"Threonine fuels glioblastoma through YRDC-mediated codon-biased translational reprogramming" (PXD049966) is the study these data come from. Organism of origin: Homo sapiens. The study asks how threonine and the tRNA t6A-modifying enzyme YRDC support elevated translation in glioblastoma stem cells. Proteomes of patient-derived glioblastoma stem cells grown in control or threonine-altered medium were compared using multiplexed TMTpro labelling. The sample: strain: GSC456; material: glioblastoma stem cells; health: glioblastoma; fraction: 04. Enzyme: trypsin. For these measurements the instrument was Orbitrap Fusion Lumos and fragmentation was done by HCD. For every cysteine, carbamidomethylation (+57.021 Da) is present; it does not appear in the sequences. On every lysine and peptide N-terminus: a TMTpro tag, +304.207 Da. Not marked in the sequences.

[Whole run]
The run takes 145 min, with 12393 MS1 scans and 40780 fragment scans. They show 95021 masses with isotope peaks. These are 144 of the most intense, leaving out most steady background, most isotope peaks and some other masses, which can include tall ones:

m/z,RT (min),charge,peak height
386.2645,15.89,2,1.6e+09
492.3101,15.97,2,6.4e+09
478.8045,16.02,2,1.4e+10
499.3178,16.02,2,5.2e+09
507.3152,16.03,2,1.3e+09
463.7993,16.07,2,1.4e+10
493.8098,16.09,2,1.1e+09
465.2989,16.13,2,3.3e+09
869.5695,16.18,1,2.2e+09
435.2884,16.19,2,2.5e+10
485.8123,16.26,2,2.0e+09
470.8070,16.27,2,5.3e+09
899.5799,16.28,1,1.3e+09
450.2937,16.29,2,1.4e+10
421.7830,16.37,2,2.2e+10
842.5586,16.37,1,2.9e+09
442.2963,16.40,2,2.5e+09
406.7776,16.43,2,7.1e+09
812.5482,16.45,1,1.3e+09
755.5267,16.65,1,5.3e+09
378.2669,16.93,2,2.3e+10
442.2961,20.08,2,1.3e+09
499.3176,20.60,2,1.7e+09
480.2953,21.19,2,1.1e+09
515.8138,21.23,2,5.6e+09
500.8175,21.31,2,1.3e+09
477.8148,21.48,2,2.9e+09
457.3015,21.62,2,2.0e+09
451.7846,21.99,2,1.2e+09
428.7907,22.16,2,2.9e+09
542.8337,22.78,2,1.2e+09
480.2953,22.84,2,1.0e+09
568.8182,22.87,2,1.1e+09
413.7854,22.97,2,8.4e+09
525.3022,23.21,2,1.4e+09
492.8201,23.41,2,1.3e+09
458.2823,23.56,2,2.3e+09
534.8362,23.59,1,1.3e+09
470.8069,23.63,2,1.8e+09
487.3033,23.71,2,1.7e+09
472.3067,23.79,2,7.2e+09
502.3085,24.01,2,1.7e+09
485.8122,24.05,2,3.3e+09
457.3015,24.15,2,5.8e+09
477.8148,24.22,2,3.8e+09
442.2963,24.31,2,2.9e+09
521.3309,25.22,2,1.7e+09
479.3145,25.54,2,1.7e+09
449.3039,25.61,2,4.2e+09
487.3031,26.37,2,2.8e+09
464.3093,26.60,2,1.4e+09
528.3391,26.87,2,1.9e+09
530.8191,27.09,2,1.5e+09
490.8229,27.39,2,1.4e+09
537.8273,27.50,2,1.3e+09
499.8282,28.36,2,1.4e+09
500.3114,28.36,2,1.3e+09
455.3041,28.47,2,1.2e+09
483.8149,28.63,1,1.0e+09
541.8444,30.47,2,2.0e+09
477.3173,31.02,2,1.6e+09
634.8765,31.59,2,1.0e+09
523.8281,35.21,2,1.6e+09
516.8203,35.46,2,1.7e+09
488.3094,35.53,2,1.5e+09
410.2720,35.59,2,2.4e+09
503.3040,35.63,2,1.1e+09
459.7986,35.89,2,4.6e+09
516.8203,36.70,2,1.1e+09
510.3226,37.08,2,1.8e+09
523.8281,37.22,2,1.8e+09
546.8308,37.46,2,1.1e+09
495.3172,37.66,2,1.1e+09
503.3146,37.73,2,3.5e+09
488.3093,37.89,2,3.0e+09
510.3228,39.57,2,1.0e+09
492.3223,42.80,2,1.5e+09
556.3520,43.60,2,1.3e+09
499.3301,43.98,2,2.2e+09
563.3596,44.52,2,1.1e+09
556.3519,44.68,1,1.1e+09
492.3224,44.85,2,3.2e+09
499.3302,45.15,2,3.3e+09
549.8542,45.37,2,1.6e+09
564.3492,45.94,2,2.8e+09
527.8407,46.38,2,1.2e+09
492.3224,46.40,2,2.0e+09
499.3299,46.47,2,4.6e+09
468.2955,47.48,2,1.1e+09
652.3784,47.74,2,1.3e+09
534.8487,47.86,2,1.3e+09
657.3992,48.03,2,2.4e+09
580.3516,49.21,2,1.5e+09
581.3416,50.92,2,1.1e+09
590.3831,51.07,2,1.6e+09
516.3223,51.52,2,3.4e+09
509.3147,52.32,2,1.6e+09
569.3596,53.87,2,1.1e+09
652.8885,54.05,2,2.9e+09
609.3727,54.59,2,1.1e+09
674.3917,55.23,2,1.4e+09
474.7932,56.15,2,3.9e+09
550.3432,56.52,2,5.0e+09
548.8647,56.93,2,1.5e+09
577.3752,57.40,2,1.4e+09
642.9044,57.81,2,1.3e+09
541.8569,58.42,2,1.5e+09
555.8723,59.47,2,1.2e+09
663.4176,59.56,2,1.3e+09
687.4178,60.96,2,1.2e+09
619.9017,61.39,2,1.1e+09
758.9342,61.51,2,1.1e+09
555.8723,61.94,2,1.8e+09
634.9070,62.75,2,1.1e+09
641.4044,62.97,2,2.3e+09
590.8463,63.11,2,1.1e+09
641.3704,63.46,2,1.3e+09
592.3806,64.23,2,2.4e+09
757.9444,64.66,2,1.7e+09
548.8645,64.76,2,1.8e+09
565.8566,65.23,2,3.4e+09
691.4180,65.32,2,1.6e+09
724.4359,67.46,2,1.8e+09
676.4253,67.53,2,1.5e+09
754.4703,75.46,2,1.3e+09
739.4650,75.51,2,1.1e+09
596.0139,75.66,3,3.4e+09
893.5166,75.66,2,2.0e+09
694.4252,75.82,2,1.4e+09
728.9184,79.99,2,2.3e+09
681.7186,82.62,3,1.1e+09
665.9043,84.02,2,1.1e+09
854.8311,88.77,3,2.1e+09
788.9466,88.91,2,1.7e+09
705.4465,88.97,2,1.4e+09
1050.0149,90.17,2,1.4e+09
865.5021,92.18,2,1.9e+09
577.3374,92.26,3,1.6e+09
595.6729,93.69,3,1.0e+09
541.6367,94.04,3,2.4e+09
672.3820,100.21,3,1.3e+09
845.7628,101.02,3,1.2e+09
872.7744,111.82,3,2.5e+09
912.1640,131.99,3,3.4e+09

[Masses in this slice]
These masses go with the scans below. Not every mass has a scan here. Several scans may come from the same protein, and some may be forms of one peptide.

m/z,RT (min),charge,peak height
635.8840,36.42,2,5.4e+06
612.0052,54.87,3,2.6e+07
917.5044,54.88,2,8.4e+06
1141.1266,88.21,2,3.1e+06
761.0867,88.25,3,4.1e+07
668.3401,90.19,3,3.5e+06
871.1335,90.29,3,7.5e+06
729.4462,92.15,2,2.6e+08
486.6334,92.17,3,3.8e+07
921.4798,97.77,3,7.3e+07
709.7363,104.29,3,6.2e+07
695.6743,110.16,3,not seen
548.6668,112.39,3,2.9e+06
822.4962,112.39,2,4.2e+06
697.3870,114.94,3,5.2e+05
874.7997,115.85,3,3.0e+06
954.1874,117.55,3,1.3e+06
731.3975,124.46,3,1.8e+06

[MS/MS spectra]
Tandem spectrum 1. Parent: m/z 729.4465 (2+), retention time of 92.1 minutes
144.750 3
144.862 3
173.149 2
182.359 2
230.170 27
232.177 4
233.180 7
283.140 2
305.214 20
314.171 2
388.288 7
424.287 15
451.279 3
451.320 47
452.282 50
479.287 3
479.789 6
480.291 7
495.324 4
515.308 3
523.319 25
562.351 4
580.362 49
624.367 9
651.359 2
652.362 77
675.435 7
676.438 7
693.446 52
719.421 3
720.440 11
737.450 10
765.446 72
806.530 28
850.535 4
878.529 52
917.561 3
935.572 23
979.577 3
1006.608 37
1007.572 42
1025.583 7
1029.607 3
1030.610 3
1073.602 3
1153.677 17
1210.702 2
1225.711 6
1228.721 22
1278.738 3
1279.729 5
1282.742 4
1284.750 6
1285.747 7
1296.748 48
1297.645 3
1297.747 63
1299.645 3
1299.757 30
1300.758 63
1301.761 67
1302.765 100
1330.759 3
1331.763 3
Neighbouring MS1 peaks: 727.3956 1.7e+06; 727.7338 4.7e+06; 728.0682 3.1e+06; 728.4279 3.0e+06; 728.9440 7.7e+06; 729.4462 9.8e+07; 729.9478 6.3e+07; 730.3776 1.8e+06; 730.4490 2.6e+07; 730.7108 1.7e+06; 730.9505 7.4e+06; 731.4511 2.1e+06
Annotated peaks: 305.214 -> cleaved tag; 314.171 -> int(AEI); 424.287 -> a(1); 451.320 -> y(1); 452.282 -> b(1); 495.324 -> a(2); 523.319 -> b(2); 562.351 -> y(2)-H2O; 580.362 -> y(2); 624.367 -> a(3); 652.362 -> b(3); 675.435 -> y(3)-H2O; 693.446 -> y(3); 720.440 -> precursor-H2O^2; 737.450 -> a(4); 765.446 -> b(4); 806.530 -> y(4); 850.535 -> a(5); 878.529 -> b(5); 917.561 -> y(5)-H2O; 935.572 -> y(5); 979.577 -> a(6); 1006.608 -> y(6); 1007.572 -> b(6)
Sequence: FAEIIEK
Conf.: very strong
From: Cytosol aminopeptidase (LAP3, P28838)

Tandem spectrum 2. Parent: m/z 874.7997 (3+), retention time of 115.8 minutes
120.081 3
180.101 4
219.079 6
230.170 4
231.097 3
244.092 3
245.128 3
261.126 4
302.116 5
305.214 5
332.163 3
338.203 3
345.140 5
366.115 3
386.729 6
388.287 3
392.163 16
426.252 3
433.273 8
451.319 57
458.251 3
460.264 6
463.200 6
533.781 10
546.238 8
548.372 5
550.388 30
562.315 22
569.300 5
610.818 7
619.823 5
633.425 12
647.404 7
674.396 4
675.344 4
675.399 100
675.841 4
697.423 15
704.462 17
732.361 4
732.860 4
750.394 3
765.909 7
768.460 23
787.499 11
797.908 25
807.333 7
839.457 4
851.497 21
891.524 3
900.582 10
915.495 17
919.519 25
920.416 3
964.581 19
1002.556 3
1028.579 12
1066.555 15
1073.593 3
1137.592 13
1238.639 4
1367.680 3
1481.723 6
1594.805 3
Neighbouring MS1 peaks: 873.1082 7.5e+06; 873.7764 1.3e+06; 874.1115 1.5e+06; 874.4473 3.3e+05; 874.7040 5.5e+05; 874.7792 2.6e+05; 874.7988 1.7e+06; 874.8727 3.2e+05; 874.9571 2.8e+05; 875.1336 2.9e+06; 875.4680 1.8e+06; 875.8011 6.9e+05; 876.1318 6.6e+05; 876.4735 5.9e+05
Annotated peaks: 120.081 -> F immonium; 219.079 -> int(M(ox)A); 231.097 -> int(TE); 244.092 -> int(EN); 245.128 -> int(PF); 305.214 -> cleaved tag; 345.140 -> int(TEN); 366.115 -> int(M(diox)AM); 392.163 -> int(PFM(ox)); 433.273 -> b(1); 451.319 -> y(1); 458.251 -> y(5)^2; 463.200 -> int(PFM(ox)A); 550.388 -> y(2); 562.315 -> b(2); 647.404 -> a(3); 675.399 -> b(3); 891.524 -> a(5); 915.495 -> y(5); 919.519 -> b(5); 1002.556 -> b(6)-CH4SO; 1028.579 -> y(6); 1066.555 -> b(6); 1073.593 -> b(7)-CH4SO; 1137.592 -> b(7); 1238.639 -> b(8); 1367.680 -> b(9); 1481.723 -> b(10); 1594.805 -> b(11)
Sequence: QELPFM(ox)ATENIIM(diox)AMVK
Conf.: moderate
Next best: QELPFM(ox)ATENIIMAM(diox)VK (very weak)
Too few site-determining ions to place the modification firmly.
From: Adenylosuccinate lyase (ADSL, P30566)

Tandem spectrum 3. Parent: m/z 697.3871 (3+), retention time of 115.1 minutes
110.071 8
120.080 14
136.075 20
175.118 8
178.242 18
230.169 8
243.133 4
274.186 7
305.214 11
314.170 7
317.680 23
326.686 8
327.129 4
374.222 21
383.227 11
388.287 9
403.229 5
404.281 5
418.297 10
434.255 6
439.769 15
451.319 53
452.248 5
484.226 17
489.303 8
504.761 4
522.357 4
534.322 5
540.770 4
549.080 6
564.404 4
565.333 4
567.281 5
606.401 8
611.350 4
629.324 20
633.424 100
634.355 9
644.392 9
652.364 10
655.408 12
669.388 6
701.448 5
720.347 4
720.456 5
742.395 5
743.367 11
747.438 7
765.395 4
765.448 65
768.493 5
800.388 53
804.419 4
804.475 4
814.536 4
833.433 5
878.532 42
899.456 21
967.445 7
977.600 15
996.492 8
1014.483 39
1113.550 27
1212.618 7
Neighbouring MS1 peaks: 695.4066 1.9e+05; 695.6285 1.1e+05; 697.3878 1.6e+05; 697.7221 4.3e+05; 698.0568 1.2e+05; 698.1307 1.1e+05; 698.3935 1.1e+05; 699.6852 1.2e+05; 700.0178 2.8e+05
Annotated peaks: 175.118 -> y(1); 274.186 -> y(2); 305.214 -> cleaved tag; 314.170 -> int(VVD); 403.229 -> y(3); 452.248 -> b(1); 565.333 -> b(2); 629.324 -> y(5); 634.355 -> b(3)-H2O; 652.364 -> b(3); 701.448 -> b(4)-CH4SO; 743.367 -> y(6); 747.438 -> b(4)-H2O; 765.448 -> b(4); 800.388 -> y(7); 814.536 -> b(5)-CH4SO; 878.532 -> b(5); 899.456 -> y(8); 977.600 -> b(6); 1014.483 -> y(9); 1113.550 -> y(10); 1212.618 -> y(11)
Sequence: M(ox)LSLLVVDVGNPEEVR
Conf.: very strong
From: Gem-associated protein 4 (GEMIN4, P57678)

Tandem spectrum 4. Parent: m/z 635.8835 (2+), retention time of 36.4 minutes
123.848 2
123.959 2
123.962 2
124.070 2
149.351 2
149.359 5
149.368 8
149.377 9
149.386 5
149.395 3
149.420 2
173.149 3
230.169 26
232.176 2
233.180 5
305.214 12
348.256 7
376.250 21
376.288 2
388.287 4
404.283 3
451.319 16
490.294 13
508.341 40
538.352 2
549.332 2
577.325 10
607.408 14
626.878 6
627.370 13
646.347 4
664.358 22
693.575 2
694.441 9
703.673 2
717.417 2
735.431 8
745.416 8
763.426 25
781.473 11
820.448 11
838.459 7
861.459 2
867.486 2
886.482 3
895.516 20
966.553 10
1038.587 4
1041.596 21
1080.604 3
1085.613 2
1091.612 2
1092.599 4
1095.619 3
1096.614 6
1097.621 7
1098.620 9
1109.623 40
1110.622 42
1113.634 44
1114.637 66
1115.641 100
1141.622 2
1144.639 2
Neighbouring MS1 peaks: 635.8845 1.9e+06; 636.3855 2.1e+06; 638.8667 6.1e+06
Annotated peaks: 305.214 -> cleaved tag; 348.256 -> a(1); 376.250 -> b(1); 451.319 -> y(1); 490.294 -> b(2); 508.341 -> y(2); 549.332 -> a(3); 577.325 -> b(3); 607.408 -> y(3); 626.878 -> precursor-H2O^2; 627.370 -> precursor-NH3^2; 646.347 -> b(4)-H2O; 664.358 -> b(4); 694.441 -> y(4); 735.431 -> a(5); 745.416 -> b(5)-H2O; 763.426 -> b(5); 781.473 -> y(5); 820.448 -> b(6); 895.516 -> y(6)
Sequence: ANSSVGK
Conf.: very strong
From: Pre-mRNA 3'-end-processing factor FIP1 (FIP1L1, Q6UN15)

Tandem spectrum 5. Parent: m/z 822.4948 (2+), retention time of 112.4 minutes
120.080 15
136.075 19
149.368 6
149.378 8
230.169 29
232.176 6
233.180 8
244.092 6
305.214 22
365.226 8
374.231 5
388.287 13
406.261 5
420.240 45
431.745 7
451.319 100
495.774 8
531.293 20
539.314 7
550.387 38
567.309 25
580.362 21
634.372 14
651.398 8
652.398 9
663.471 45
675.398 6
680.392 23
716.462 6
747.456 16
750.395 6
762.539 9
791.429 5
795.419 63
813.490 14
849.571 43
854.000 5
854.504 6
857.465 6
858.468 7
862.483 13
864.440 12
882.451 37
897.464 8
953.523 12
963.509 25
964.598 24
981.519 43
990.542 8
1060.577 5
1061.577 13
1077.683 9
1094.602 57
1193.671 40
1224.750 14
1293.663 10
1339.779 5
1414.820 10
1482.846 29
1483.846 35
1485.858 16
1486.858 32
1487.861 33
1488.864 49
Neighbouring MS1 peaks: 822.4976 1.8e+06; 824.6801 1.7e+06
Annotated peaks: 120.080 -> F immonium; 305.214 -> cleaved tag; 420.240 -> b(1); 451.319 -> y(1); 539.314 -> a(2); 550.387 -> y(2); 567.309 -> b(2); 652.398 -> a(3); 663.471 -> y(3); 680.392 -> b(3); 762.539 -> y(4); 795.419 -> b(4); 813.490 -> precursor-H2O^2; 849.571 -> y(5); 864.440 -> b(5)-H2O; 882.451 -> b(5); 953.523 -> a(6); 963.509 -> b(6)-H2O; 964.598 -> y(6); 981.519 -> b(6); 1077.683 -> y(7); 1094.602 -> b(7); 1193.671 -> b(8); 1224.750 -> y(8)
Sequence: DFIDSVLVK
Conf.: very strong
From: TOM1-like protein 2 (TOM1L2, Q6ZVM7)

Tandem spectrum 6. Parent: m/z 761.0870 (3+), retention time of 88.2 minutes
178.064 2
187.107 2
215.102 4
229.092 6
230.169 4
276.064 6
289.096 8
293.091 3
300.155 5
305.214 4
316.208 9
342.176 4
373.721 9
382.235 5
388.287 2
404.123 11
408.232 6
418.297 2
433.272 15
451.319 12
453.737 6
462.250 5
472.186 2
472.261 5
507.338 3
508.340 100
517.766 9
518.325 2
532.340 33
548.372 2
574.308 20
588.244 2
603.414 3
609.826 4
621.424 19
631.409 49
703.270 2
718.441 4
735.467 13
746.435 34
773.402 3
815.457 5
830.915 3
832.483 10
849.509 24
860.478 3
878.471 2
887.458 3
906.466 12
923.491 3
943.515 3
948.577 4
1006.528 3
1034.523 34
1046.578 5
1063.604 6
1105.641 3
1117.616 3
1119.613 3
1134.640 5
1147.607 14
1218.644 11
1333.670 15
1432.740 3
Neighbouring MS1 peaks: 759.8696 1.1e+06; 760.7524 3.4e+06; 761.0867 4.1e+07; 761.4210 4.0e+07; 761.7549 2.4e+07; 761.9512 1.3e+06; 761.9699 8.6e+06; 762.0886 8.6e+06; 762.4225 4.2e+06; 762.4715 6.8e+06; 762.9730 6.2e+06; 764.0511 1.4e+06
Annotated peaks: 187.107 -> int(VD-CO); 215.102 -> int(VD); 229.092 -> int(NN); 276.064 -> int(DC); 289.096 -> int(CQ); 300.155 -> int(LAD); 305.214 -> cleaved tag; 342.176 -> int(NNI); 404.123 -> int(DCQ); 433.272 -> b(1); 451.319 -> y(1); 508.340 -> y(2); 532.340 -> b(2); 603.414 -> a(3); 621.424 -> y(3); 631.409 -> b(3); 718.441 -> y(4)-NH3; 735.467 -> y(4); 746.435 -> b(4); 832.483 -> y(5)-NH3; 849.509 -> y(5); 878.471 -> a(5); 906.466 -> b(5); 948.577 -> y(6); 1006.528 -> a(6); 1034.523 -> b(6); 1046.578 -> y(7)-NH3; 1063.604 -> y(7); 1117.616 -> y(8)-NH3; 1119.613 -> a(7); 1134.640 -> y(8); 1147.607 -> b(7); 1218.644 -> b(8); 1333.670 -> b(9); 1432.740 -> b(10)
Sequence: QVVDCQLADVNNIGK
Conf.: very strong
From: Cytosol aminopeptidase (LAP3, P28838)

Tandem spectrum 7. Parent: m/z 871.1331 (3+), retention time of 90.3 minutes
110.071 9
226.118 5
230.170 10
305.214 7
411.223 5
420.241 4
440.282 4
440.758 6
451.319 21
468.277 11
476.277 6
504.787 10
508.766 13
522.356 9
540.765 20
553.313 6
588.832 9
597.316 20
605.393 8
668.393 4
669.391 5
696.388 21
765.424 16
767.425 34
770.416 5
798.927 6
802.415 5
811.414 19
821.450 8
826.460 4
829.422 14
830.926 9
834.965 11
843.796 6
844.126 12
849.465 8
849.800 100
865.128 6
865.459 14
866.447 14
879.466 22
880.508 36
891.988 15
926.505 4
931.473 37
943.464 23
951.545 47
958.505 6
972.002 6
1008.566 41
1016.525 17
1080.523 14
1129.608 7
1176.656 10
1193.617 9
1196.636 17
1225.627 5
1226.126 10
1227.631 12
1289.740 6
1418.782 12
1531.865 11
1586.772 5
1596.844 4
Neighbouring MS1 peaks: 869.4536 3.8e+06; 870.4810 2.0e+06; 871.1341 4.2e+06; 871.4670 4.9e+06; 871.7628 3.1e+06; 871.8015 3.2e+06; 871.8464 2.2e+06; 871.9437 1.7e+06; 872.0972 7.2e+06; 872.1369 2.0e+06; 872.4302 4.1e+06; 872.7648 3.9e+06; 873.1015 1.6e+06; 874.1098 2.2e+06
Annotated peaks: 110.071 -> H immonium; 226.118 -> int(AGP); 305.214 -> cleaved tag; 411.223 -> int(PALE); 440.282 -> a(1); 451.319 -> y(1); 468.277 -> b(1); 508.766 -> y(6)-CH4SO^2; 522.356 -> y(2); 540.765 -> y(6)^2; 597.316 -> b(2); 605.393 -> y(3)-CH4SO; 668.393 -> a(3); 669.391 -> y(3); 696.388 -> b(3); 765.424 -> y(4)-CH4SO; 767.425 -> b(4); 770.416 -> y(11)-CH4SO^2; 798.927 -> y(12)-CH4SO^2; 802.415 -> y(11)^2; 811.414 -> y(4)-H2O; 829.422 -> y(4); 830.926 -> y(12)^2; 834.965 -> b(13)^2; 849.800 -> precursor-CH4SO^3; 865.128 -> precursor-H2O^3; 865.459 -> precursor-NH3^3; 866.447 -> y(13)^2; 879.466 -> y(5)-CH4SO; 880.508 -> b(5); 891.988 -> b(14)^2; 926.505 -> y(15)-CH4SO^2; 943.464 -> y(5); 951.545 -> b(6); 958.505 -> y(15)^2; 972.002 -> b(15)^2; 1008.566 -> b(7); 1016.525 -> y(6)-CH4SO; 1080.523 -> y(6); 1129.608 -> y(7)-CH4SO; 1176.656 -> b(9); 1193.617 -> y(7); 1289.740 -> b(10); 1418.782 -> b(11); 1531.865 -> b(12); 1596.844 -> y(12)-CH4SO
Sequence: YEVALAGPALELHNCM(ox)AK
Conf.: very strong
From: BRISC and BRCA1-A complex member 1 (BABAM1, Q9NWV8)

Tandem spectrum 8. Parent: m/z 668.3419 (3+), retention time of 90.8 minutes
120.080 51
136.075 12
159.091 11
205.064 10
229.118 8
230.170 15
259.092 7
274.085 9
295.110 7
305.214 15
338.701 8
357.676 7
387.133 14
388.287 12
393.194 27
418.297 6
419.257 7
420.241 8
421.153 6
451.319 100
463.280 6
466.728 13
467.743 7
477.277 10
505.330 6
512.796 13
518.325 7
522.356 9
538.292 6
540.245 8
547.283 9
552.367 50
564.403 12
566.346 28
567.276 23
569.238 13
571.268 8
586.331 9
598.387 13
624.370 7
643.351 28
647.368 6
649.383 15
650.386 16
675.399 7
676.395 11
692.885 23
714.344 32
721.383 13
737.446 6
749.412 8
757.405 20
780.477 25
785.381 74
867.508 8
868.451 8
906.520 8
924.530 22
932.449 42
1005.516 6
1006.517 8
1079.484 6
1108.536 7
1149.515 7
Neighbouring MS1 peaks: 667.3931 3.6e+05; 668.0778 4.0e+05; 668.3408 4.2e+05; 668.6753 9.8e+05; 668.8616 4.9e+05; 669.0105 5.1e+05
Annotated peaks: 120.080 -> F immonium; 205.064 -> int(M(ox)G); 229.118 -> int(LD); 295.110 -> int(M(ox)F); 305.214 -> cleaved tag; 420.241 -> b(1); 451.319 -> y(1); 552.367 -> y(2); 567.276 -> b(2); 649.383 -> y(3)-H2O; 714.344 -> b(3); 721.383 -> b(4)-CH4SO; 780.477 -> y(4); 785.381 -> b(4); 867.508 -> y(5); 868.451 -> b(5)-CH4SO; 906.520 -> y(6)-H2O; 924.530 -> y(6); 932.449 -> b(5); 1079.484 -> b(6)
Sequence: DM(ox)FAFM(ox)GSLDTK
Conf.: very strong
From: BRISC and BRCA1-A complex member 1 (BABAM1, Q9NWV8)

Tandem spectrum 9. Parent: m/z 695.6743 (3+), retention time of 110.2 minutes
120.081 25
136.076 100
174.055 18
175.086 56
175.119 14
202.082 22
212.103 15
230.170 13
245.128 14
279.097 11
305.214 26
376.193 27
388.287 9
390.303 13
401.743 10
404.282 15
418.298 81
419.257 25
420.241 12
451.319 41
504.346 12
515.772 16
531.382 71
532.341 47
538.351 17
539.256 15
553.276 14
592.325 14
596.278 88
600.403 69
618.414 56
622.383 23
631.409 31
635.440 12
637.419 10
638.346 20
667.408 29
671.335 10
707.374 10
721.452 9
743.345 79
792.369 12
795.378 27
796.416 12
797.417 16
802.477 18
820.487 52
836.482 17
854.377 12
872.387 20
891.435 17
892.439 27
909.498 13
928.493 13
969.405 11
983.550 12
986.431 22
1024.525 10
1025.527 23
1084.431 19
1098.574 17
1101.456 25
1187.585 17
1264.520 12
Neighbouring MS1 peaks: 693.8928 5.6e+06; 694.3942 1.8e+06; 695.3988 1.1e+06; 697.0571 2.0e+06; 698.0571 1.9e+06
Annotated peaks: -
Sequence: not identified

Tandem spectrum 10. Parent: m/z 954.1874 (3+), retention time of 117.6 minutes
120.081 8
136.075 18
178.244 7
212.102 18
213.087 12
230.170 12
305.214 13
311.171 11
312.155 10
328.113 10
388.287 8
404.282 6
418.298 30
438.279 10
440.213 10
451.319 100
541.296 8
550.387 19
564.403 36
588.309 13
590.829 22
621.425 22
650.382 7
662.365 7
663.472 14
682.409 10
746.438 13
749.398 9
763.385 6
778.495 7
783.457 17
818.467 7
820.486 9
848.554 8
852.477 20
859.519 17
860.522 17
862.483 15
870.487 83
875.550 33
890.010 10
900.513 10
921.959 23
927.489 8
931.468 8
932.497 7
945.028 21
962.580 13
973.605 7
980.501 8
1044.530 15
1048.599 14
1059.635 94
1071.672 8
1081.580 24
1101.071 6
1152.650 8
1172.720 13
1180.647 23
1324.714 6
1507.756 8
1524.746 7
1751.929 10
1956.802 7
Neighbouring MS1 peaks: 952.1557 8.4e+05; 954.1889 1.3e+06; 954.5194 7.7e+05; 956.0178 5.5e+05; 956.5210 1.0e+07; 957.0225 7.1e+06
Annotated peaks: 136.075 -> Y immonium; 212.102 -> int(PN); 213.087 -> int(PD); 305.214 -> cleaved tag; 311.171 -> int(PNV); 312.155 -> int(PDV); 418.298 -> b(1); 438.279 -> y(5)^2; 440.213 -> int(PNVE); 451.319 -> y(1); 564.403 -> y(2); 663.472 -> y(3); 682.409 -> b(3); 778.495 -> y(4); 783.457 -> b(4); 852.477 -> b(5)-H2O; 870.487 -> b(5); 875.550 -> y(5); 962.580 -> y(6); 1059.635 -> y(7); 1081.580 -> b(7); 1152.650 -> a(8); 1172.720 -> y(8); 1180.647 -> b(8); 1507.756 -> b(11)-H2O
Sequence: LYTTSPNVEESYLPSPDVLK
Conf.: very strong
From: Inactive phospholipase C-like protein 2 (PLCL2, Q9UPR0)

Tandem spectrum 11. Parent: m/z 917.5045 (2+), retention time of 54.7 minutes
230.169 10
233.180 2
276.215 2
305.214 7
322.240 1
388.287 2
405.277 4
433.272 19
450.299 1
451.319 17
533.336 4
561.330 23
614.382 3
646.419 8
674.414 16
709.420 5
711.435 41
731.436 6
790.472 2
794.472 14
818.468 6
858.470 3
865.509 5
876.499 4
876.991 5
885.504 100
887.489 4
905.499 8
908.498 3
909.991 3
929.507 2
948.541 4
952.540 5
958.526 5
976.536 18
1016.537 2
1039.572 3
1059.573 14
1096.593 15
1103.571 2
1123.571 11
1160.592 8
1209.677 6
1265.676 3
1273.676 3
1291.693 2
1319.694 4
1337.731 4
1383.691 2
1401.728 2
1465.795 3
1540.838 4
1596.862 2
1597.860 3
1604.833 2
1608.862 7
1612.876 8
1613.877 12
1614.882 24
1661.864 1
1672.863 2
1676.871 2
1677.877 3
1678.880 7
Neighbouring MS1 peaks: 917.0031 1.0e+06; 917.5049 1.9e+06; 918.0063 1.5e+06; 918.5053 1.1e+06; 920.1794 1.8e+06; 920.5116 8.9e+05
Annotated peaks: 305.214 -> cleaved tag; 405.277 -> a(1); 433.272 -> b(1); 451.319 -> y(1); 533.336 -> a(2); 561.330 -> b(2); 614.382 -> y(2); 646.419 -> a(3); 674.414 -> b(3); 711.435 -> y(3); 731.436 -> b(4); 790.472 -> a(5); 794.472 -> y(4)-CH4SO; 818.468 -> b(5); 858.470 -> y(4); 865.509 -> y(5)-CH4SO; 885.504 -> precursor-CH4SO^2; 887.489 -> b(6)-H2O; 905.499 -> b(6); 908.498 -> precursor-H2O^2; 929.507 -> y(5); 948.541 -> a(7); 952.540 -> y(6)-CH4SO; 958.526 -> b(7)-H2O; 976.536 -> b(7); 1016.537 -> y(6); 1039.572 -> y(7)-CH4SO; 1059.573 -> b(8)-CH4SO; 1096.593 -> y(8)-CH4SO; 1103.571 -> y(7); 1123.571 -> b(8); 1160.592 -> y(8); 1209.677 -> y(9)-CH4SO; 1273.676 -> y(9); 1319.694 -> b(10)-CH4SO; 1337.731 -> y(10)-CH4SO; 1383.691 -> b(10); 1401.728 -> y(10)
Sequence: QQIGSSAM(ox)PYK
Conf.: very strong
From: Adenylosuccinate lyase (ADSL, P30566)

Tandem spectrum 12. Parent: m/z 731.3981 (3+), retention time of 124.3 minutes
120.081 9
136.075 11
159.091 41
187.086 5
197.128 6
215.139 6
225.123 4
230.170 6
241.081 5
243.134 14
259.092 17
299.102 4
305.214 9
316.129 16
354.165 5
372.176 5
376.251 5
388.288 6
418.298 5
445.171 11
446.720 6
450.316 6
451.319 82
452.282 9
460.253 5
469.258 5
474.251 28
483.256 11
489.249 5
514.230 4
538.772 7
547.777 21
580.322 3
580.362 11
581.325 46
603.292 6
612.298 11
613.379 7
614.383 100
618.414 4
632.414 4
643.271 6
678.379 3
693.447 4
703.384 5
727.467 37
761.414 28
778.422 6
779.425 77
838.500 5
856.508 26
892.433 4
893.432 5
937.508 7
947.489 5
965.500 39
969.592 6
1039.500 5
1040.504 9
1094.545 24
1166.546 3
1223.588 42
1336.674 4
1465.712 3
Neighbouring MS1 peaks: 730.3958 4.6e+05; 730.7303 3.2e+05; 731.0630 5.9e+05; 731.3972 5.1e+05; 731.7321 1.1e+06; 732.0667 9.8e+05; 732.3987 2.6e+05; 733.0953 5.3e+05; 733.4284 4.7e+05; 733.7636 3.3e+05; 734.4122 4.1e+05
Annotated peaks: 120.081 -> F immonium; 136.075 -> Y immonium; 159.091 -> W immonium; 215.139 -> int(EL-CO); 225.123 -> int(EL-H2O); 241.081 -> int(EE-H2O); 243.134 -> int(EL); 259.092 -> int(EE); 305.214 -> cleaved tag; 316.129 -> int(WE); 354.165 -> int(EEL-H2O); 372.176 -> int(EEL); 445.171 -> int(WEE); 451.319 -> y(1); 452.282 -> b(1); 514.230 -> int(EPTW); 581.325 -> b(2); 614.383 -> y(2); 643.271 -> int(PTWEE); 678.379 -> b(3); 727.467 -> y(3); 761.414 -> b(4)-H2O; 779.425 -> b(4); 838.500 -> y(4)-H2O; 856.508 -> y(4); 937.508 -> a(5); 947.489 -> b(5)-H2O; 965.500 -> b(5); 969.592 -> y(5); 1094.545 -> b(6); 1223.588 -> b(7); 1336.674 -> b(8); 1465.712 -> b(9)
Sequence: FEPTWEELELYK
Conf.: very strong
From: GDP-fucose protein O-fucosyltransferase 2 (POFUT2, Q9Y2G5)

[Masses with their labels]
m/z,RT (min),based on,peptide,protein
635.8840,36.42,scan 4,ANSSVGK,FIP1L1
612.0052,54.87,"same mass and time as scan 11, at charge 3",QQIGSSAM(ox)PYK,ADSL
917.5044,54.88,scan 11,QQIGSSAM(ox)PYK,ADSL
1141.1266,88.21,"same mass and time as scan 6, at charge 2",QVVDCQLADVNNIGK,LAP3
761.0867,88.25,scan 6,QVVDCQLADVNNIGK,LAP3
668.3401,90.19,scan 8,DM(ox)FAFM(ox)GSLDTK,BABAM1
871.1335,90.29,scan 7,YEVALAGPALELHNCM(ox)AK,BABAM1
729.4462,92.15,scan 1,FAEIIEK,LAP3
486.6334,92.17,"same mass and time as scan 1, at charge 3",FAEIIEK,LAP3
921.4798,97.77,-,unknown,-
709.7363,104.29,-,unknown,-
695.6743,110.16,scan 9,unknown,-
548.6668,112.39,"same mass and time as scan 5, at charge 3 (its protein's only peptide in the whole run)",DFIDSVLVK,TOM1L2 (rests on one peptide)
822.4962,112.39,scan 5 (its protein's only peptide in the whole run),DFIDSVLVK,TOM1L2 (rests on one peptide)
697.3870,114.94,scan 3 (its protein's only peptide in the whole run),M(ox)LSLLVVDVGNPEEVR,GEMIN4 (rests on one peptide)
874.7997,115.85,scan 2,QELPFM(ox)ATENIIM(diox)AMVK (site uncertain),ADSL
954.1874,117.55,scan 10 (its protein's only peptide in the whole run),LYTTSPNVEESYLPSPDVLK,PLCL2 (rests on one peptide)
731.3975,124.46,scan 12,FEPTWEELELYK,POFUT2

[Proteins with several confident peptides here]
- Scans 1 and 6: 2 peptides of Cytosol aminopeptidase (LAP3, P28838). These scans cover residues 215-221 and 441-455 of its 519 residues.
- Scans 2 and 11: 2 peptides of Adenylosuccinate lyase (ADSL, P30566). These scans cover residues 285-295 and 375-391 of its 484 residues.
- Scans 7 and 8: 2 peptides of BRISC and BRCA1-A complex member 1 (BABAM1, Q9NWV8). These scans cover residues 263-274 and 280-297 of its 329 residues.